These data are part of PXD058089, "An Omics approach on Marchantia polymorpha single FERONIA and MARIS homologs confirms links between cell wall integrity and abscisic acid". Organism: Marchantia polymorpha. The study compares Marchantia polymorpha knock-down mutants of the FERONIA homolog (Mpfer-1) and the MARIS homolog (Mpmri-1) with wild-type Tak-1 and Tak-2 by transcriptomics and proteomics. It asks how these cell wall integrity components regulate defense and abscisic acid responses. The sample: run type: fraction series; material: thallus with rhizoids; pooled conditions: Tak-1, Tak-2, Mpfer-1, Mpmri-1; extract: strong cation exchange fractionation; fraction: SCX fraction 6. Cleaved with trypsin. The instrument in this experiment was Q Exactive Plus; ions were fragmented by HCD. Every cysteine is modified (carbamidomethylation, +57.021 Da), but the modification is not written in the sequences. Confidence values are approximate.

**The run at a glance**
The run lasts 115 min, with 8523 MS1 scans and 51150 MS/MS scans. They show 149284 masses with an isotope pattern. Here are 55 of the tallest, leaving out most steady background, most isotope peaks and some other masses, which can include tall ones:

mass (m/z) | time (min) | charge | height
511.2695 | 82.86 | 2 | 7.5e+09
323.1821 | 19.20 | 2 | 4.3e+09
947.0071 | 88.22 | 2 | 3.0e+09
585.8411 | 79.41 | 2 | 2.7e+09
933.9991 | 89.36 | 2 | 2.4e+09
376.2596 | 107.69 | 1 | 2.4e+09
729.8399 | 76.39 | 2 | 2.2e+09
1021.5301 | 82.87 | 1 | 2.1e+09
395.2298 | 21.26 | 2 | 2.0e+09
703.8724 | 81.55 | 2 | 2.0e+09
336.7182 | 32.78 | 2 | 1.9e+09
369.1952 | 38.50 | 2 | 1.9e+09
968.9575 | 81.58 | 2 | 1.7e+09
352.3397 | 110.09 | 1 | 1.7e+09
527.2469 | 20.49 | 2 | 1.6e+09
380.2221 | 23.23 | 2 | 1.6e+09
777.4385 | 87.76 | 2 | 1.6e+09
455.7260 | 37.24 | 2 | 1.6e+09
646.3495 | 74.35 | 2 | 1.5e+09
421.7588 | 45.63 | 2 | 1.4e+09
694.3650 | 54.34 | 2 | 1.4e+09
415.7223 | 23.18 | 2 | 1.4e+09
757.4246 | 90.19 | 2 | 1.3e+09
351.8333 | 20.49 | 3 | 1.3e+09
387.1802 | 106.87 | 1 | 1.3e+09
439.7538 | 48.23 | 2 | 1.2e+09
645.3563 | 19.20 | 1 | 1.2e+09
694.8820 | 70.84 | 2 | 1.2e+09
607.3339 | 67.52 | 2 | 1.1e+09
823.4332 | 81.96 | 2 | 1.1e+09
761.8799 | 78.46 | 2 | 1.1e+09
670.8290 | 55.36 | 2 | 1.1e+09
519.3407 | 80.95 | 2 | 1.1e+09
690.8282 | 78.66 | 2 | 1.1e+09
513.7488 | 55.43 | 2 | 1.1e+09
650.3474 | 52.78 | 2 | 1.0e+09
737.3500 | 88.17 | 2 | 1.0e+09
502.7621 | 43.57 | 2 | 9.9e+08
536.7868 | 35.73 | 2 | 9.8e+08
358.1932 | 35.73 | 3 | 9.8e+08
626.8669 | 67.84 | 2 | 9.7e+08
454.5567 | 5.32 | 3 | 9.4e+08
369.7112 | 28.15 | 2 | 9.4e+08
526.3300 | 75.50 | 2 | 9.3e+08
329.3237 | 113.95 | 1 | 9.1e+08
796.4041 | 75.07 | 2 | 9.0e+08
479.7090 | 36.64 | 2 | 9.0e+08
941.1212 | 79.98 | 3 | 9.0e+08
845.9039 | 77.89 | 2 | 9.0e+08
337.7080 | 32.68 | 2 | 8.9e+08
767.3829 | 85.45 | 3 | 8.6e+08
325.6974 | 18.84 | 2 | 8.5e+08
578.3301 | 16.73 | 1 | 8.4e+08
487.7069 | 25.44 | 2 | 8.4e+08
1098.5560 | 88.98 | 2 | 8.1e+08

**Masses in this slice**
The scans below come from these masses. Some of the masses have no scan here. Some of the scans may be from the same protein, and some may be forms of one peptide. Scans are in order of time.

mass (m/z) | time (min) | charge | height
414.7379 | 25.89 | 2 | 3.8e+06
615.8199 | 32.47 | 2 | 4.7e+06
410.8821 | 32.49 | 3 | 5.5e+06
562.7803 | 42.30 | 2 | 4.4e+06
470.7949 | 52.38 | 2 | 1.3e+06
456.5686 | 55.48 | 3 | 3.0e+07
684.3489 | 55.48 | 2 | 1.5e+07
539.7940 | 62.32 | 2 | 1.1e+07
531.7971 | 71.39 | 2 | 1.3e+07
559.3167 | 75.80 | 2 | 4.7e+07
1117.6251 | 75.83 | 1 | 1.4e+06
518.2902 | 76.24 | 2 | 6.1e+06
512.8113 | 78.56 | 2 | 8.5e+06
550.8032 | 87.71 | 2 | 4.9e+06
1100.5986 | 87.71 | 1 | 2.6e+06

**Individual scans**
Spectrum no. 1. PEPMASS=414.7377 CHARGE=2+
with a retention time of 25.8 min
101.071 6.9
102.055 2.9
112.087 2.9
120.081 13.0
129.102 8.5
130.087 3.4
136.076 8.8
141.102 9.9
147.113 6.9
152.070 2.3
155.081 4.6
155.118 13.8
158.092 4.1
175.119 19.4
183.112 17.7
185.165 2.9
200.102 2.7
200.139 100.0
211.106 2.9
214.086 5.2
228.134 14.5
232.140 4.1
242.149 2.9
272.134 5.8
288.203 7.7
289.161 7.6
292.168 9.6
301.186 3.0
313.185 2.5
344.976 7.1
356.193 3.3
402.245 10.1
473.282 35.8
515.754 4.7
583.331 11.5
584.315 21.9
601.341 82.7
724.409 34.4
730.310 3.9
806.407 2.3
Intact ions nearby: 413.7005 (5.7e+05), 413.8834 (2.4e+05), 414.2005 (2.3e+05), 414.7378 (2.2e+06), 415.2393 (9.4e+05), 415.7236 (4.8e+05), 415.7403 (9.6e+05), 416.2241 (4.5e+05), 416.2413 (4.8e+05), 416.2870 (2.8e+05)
Sequences that fit:
#1 NIQALNR - 99%
Matched peaks: 175.119 y1 | 289.161 y2 | 402.245 y3 | 473.282 y4 | 601.341 y5 | 228.134 b2 | 356.193 b3 | 158.092 y1-17 | 272.134 y2-17 | 584.315 y5-17 | 211.106 b2-17 | 200.139 a2 | 200.102 int. QA | 242.149 int. IQ | 313.185 int. IQA | 101.071 Q immonium | 112.087 R-17 immonium

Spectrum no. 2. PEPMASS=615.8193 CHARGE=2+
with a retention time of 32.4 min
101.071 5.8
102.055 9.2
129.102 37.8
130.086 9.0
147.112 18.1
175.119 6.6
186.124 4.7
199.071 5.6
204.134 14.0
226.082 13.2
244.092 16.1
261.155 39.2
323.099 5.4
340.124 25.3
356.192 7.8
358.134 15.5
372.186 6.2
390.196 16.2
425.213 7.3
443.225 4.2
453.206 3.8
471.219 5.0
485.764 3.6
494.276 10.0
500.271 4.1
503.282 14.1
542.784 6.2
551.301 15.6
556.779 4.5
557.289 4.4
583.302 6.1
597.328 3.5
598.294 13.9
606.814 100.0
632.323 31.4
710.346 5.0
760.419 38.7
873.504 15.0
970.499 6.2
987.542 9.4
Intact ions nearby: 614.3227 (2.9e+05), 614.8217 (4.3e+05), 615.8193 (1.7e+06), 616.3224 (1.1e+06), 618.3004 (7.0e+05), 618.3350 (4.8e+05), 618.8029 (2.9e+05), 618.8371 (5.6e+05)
Sequences that fit:
#1 ENNLKELEGGK - 99%
Matched peaks: 147.112 y1 | 204.134 y2 | 261.155 y3 | 390.196 y4 | 503.282 y5 | 632.323 y6 | 760.419 y7 | 873.504 y8 | 987.542 y9 | 494.276 y9(2+) | 551.301 y10(2+) | 244.092 b2 | 358.134 b3 | 471.219 b4 | 129.102 y1-18 | 130.086 y1-17 | 186.124 y2-18 | 372.186 y4-18 | 485.764 y9-17(2+) | 542.784 y10-17(2+) | 226.082 b2-18 | 340.124 b3-18 | 453.206 b4-18 | 710.346 b6-18 | 102.055 a1 | 443.225 a4 | 606.814 prec-18(2+) | 500.271 int. KELE

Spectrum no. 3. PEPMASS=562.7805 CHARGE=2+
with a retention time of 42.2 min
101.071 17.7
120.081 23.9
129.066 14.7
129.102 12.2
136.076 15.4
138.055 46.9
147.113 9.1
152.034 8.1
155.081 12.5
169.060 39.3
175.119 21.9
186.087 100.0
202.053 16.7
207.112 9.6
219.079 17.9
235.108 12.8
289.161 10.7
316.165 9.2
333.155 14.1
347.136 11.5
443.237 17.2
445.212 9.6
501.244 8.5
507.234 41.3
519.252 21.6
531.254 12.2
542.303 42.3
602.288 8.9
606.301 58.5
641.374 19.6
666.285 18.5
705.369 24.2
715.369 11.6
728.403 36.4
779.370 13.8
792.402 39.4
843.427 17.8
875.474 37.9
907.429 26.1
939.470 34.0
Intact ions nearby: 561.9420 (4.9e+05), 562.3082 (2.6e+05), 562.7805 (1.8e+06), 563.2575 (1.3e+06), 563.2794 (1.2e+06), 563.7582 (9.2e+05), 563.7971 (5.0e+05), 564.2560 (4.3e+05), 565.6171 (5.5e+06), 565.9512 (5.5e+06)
Sequences that fit:
#1 GQFSVVANM[Oxidation]R - 99%
Matched peaks: 175.119 y1 | 507.234 y4 | 606.301 y5 | 705.369 y6 | 792.402 y7 | 939.470 y8 | 186.087 b2 | 333.155 b3 | 519.252 b5 | 443.237 y4-64 | 542.303 y5-64 | 641.374 y6-64 | 728.403 y7-64 | 875.474 y8-64 | 169.060 b2-17 | 501.244 b5-18 | 207.112 int. FS-28 | 235.108 int. FS | 101.071 Q immonium | 120.081 F immonium
Probable second peptide in the scan: AM[Oxidation]QLM[Oxidation]TENR, charge 2, m/z 563.26; its peaks: 219.079 b2 | 289.161 y2 | 347.136 b3 | 666.285 y5 | 779.370 y6 | 907.429 y7

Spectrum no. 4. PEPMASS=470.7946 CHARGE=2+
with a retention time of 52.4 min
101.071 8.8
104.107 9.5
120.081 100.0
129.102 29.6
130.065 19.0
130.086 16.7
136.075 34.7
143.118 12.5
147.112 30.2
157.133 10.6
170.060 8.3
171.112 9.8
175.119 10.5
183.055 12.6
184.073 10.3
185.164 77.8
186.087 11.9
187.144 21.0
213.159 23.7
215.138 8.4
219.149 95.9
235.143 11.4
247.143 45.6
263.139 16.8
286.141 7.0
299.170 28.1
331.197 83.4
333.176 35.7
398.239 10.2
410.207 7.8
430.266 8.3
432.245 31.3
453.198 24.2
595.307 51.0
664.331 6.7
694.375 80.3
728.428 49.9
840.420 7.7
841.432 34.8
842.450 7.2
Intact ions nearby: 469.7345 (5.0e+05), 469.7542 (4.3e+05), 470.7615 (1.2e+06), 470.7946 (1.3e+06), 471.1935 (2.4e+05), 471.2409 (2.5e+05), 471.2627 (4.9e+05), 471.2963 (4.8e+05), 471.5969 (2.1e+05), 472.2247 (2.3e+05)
Sequences that fit:
#1 VLGQLVPSK - 99%
Matched peaks: 147.112 y1 | 331.197 y3 | 430.266 y4 | 728.428 y7 | 213.159 b2 | 398.239 b4 | 129.102 y1-18 | 130.086 y1-17 | 185.164 a2 | 299.170 int. LGQ | 101.071 Q immonium

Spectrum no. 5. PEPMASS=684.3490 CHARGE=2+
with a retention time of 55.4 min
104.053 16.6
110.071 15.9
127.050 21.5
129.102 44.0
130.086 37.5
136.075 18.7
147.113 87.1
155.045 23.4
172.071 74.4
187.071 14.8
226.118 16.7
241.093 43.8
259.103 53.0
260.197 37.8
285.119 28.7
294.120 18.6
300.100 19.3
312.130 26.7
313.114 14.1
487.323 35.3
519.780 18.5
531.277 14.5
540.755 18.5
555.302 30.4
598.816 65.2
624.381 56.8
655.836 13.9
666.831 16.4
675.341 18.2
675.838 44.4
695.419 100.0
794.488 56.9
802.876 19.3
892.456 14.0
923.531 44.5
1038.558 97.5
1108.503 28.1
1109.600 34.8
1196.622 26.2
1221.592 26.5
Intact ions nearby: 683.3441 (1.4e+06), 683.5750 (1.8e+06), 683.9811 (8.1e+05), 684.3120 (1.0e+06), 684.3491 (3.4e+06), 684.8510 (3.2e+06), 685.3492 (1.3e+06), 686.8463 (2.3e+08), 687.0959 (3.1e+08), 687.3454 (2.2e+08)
Sequences that fit:
#1 GNSADEVAHNLLK - 99%
Matched peaks: 147.113 y1 | 260.197 y2 | 487.323 y4 | 624.381 y5 | 695.419 y6 | 794.488 y7 | 923.531 y8 | 1038.558 y9 | 519.780 y9(2+) | 1109.600 y10 | 555.302 y10(2+) | 1196.622 y11 | 598.816 y11(2+) | 655.836 y12(2+) | 172.071 b2 | 259.103 b3 | 1108.503 b11 | 1221.592 b12 | 129.102 y1-18 | 130.086 y1-17 | 155.045 b2-17 | 241.093 b3-18 | 312.130 b4-18 | 313.114 b4-17 | 675.341 prec-18(2+) | 675.838 prec-17(2+) | 187.071 int. AD | 110.071 H immonium

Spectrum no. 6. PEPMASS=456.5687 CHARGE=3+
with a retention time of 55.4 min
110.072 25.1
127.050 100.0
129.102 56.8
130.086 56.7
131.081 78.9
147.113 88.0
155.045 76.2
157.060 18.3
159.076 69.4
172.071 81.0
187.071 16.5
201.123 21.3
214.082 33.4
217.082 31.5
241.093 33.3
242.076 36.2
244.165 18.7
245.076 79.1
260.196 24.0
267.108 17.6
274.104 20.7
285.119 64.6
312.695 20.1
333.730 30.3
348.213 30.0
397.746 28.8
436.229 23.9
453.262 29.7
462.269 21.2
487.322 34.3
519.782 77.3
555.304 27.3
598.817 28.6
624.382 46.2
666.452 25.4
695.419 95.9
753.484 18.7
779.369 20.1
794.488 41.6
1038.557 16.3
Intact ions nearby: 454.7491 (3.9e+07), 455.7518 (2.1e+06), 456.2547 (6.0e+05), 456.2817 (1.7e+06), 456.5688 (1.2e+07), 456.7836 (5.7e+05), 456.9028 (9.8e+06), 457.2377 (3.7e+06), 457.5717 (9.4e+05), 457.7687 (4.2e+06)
The same neutral mass as scan 5, at another charge and at about the same time. The peaks in common include scan 5's y4, y5, y6, y7, y9, y9(2+), y10(2+) and y11(2+).
Sequences that fit:
#1 GNSADEVAHNLLK - 99%
Matched peaks: 147.113 y1 | 260.196 y2 | 487.322 y4 | 244.165 y4(2+) | 624.382 y5 | 312.695 y5(2+) | 695.419 y6 | 348.213 y6(2+) | 794.488 y7 | 397.746 y7(2+) | 462.269 y8(2+) | 1038.557 y9 | 519.782 y9(2+) | 555.304 y10(2+) | 598.817 y11(2+) | 172.071 b2 | 129.102 y1-18 | 130.086 y1-17 | 453.262 y8-18(2+) | 155.045 b2-17 | 241.093 b3-18 | 242.076 b3-17 | 131.081 int. SA-28 | 159.076 int. SA | 187.071 int. AD | 217.082 int. DE-28 | 245.076 int. DE | 274.104 int. SAD | 436.229 int. AHNL | 110.072 H immonium

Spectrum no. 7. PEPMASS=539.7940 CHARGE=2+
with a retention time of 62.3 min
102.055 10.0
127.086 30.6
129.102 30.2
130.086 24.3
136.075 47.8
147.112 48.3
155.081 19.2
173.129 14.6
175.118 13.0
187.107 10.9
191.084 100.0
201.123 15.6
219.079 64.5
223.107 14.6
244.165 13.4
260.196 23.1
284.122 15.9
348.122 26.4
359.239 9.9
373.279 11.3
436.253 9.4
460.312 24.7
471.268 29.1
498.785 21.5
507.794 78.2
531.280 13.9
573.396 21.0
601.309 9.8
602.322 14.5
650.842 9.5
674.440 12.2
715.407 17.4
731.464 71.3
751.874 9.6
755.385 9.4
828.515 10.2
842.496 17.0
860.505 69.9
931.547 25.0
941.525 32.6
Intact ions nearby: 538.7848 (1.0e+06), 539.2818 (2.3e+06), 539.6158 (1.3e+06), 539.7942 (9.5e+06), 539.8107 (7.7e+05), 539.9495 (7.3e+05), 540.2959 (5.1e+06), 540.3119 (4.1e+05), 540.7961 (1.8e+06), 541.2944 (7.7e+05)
Sequences that fit:
#1 M[Oxidation]AEGTLSLLK - 99%
Matched peaks: 147.112 y1 | 260.196 y2 | 373.279 y3 | 460.312 y4 | 573.396 y5 | 674.440 y6 | 731.464 y7 | 860.505 y8 | 931.547 y9 | 219.079 b2 | 348.122 b3 | 129.102 y1-18 | 130.086 y1-17 | 842.496 y8-18 | 155.081 b2-64 | 284.122 b3-64 | 755.385 b8-64 | 191.084 a2 | 507.794 prec-64(2+) | 531.280 prec-17(2+) | 173.129 int. LS-28 | 201.123 int. LS | 102.055 E immonium

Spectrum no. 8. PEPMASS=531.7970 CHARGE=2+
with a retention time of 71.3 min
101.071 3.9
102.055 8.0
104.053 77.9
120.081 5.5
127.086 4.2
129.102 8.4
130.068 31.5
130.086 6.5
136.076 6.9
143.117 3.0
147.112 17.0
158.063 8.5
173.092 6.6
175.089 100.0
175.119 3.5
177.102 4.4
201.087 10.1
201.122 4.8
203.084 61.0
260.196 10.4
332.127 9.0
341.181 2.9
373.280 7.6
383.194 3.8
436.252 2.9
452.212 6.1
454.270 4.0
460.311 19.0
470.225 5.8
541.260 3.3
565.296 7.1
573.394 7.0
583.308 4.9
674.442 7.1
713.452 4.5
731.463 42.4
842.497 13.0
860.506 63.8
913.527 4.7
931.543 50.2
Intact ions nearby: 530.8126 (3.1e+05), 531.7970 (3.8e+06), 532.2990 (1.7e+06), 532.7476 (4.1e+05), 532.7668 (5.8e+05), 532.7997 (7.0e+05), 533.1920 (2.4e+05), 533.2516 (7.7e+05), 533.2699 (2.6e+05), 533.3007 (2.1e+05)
Relative to scan 7, this peptide measures about 15.99 Da lighter. Shared peaks include that scan's y2, y3, y4, y5, y6, y7, y8 and y9. Shifted by that mass: that scan's b2 to 203.084, b3 to 332.127.
Sequences that fit:
#1 MAEGTLSLLK - 99%
Matched peaks: 147.112 y1 | 260.196 y2 | 373.280 y3 | 460.311 y4 | 573.394 y5 | 674.442 y6 | 731.463 y7 | 860.506 y8 | 931.543 y9 | 203.084 b2 | 332.127 b3 | 129.102 y1-18 | 130.086 y1-17 | 713.452 y7-18 | 842.497 y8-18 | 913.527 y9-18 | 175.089 a2 | 173.092 int. AE-28 | 201.087 int. AE | 201.122 int. LS | 102.055 E immonium | 104.053 M immonium

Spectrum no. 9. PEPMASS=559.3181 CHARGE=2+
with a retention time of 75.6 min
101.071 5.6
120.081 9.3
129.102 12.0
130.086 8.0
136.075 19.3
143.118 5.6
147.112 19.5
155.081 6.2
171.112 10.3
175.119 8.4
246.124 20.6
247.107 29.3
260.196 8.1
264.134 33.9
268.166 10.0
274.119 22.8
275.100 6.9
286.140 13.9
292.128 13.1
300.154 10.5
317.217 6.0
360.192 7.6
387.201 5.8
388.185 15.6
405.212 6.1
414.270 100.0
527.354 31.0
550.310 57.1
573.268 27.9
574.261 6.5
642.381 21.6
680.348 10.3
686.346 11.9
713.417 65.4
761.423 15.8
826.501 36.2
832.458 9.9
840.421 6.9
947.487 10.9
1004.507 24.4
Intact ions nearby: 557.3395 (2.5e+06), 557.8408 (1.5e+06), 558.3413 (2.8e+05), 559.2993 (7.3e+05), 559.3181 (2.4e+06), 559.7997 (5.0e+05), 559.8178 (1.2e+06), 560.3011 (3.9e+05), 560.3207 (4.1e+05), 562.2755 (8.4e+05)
Sequences that fit:
#1 QYIADIPGLK - 99%
Matched peaks: 147.112 y1 | 260.196 y2 | 317.217 y3 | 414.270 y4 | 527.354 y5 | 642.381 y6 | 713.417 y7 | 826.501 y8 | 292.128 b2 | 405.212 b3 | 129.102 y1-18 | 130.086 y1-17 | 274.119 b2-18 | 275.100 b2-17 | 387.201 b3-18 | 388.185 b3-17 | 573.268 b5-18 | 686.346 b6-18 | 840.421 b8-18 | 101.071 a1 | 264.134 a2 | 550.310 prec-18(2+) | 143.118 int. GL-28 | 155.081 int. PG | 171.112 int. GL | 268.166 int. IPG | 300.154 int. IAD | 136.075 Y immonium

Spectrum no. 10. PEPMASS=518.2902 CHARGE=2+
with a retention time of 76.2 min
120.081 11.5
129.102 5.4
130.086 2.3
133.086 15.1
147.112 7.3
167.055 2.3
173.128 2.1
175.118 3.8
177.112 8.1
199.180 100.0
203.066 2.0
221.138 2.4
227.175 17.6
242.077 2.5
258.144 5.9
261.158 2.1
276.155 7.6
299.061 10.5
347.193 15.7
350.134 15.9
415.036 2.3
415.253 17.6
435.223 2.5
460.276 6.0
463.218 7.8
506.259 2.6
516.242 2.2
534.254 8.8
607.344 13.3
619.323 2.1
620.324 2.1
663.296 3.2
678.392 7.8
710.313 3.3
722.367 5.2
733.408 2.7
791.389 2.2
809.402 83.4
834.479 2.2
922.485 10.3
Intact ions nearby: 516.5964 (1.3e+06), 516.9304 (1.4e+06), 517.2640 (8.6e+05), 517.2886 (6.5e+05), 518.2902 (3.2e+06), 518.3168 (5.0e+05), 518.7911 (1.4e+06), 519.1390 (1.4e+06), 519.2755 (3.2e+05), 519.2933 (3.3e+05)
Sequences that fit:
#1 LISDFLAEK - 99%
Matched peaks: 147.112 y1 | 276.155 y2 | 347.193 y3 | 460.276 y4 | 607.344 y5 | 722.367 y6 | 809.402 y7 | 922.485 y8 | 227.175 b2 | 129.102 y1-18 | 130.086 y1-17 | 258.144 y2-18 | 791.389 y7-18 | 199.180 a2 | 203.066 int. SD | 261.158 int. FL | 350.134 int. SDF | 463.218 int. ISDF | 120.081 F immonium

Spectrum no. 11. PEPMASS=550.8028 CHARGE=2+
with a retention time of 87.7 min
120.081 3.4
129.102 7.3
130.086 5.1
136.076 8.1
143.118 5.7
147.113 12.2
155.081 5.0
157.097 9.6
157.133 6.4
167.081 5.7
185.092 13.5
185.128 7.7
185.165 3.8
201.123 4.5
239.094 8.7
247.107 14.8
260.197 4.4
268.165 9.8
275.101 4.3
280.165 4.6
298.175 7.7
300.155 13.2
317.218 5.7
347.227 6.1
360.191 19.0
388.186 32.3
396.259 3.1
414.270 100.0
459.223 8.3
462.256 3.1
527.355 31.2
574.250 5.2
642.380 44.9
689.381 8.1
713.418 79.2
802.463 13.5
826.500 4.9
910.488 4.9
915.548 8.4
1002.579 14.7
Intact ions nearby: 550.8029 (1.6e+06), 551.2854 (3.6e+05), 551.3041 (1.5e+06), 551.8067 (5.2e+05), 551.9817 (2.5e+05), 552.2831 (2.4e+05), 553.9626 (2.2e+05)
Compared with scan 9, the neutral mass is about 17.03 Da lighter. The peaks in common include scan 9's y1, y2, y3, y4, y5, y6, y7 and y8. Shifted by that mass: that scan's b2 to 275.101, b3 to 388.186.
Sequences that fit:
#1 [Gln->pyro-Glu]-QYIADIPGLK - 99%
Matched peaks: 147.113 y1 | 260.197 y2 | 317.218 y3 | 414.270 y4 | 527.355 y5 | 642.380 y6 | 713.418 y7 | 826.500 y8 | 275.101 b2 | 388.186 b3 | 459.223 b4 | 574.250 b5 | 129.102 y1-18 | 130.086 y1-17 | 396.259 y4-18 | 247.107 a2 | 360.191 a3 | 155.081 int. PG | 157.133 int. IA-28 | 185.128 int. IA | 268.165 int. IPG | 300.155 int. IAD | 136.076 Y immonium

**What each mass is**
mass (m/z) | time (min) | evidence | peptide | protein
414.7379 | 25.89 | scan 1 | NIQALNR | SGNH hydrolase-type esterase domain-containing protein (A0AAF6B664)
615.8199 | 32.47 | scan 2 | ENNLKELEGGK | ATP phosphoribosyltransferase (A0AAF6B7T6)
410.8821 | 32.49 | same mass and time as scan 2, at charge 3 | ENNLKELEGGK | ATP phosphoribosyltransferase (A0AAF6B7T6)
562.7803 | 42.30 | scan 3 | GQFSVVANM[Oxidation]R | ATP phosphoribosyltransferase (A0AAF6B7T6)
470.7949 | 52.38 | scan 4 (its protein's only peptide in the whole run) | VLGQLVPSK | MMS19 nucleotide excision repair protein (A0A176VWC6) (rests on one peptide)
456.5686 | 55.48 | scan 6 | GNSADEVAHNLLK | ATP phosphoribosyltransferase (A0AAF6B7T6)
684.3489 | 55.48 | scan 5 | GNSADEVAHNLLK | ATP phosphoribosyltransferase (A0AAF6B7T6)
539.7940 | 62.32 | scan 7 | M[Oxidation]AEGTLSLLK | ATP phosphoribosyltransferase (A0AAF6B7T6)
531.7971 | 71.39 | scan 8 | MAEGTLSLLK | ATP phosphoribosyltransferase (A0AAF6B7T6)
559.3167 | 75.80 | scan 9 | QYIADIPGLK | ATP phosphoribosyltransferase (A0AAF6B7T6)
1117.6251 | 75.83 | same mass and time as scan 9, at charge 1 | QYIADIPGLK | ATP phosphoribosyltransferase (A0AAF6B7T6)
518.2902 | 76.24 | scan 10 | LISDFLAEK | SGNH hydrolase-type esterase domain-containing protein (A0AAF6B664)
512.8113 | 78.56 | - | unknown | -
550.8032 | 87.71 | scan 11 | [Gln->pyro-Glu]-QYIADIPGLK | ATP phosphoribosyltransferase (A0AAF6B7T6)
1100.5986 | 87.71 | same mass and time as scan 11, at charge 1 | [Gln->pyro-Glu]-QYIADIPGLK | ATP phosphoribosyltransferase (A0AAF6B7T6)

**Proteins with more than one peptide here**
- Scans 1 and 10: 2 peptides of SGNH hydrolase-type esterase domain-containing protein (Mp_4g04130, A0AAF6B664). These scans cover residues 100-108 and 224-230 of its 395 residues.
- Scans 2, 3, 5, 6, 7, 8, 9 and 11: 5 peptides of ATP phosphoribosyltransferase (Mp_4g08610, A0AAF6B7T6). These scans cover residues 90-99, 112-121, 262-272 and 312-334 of its 413 residues.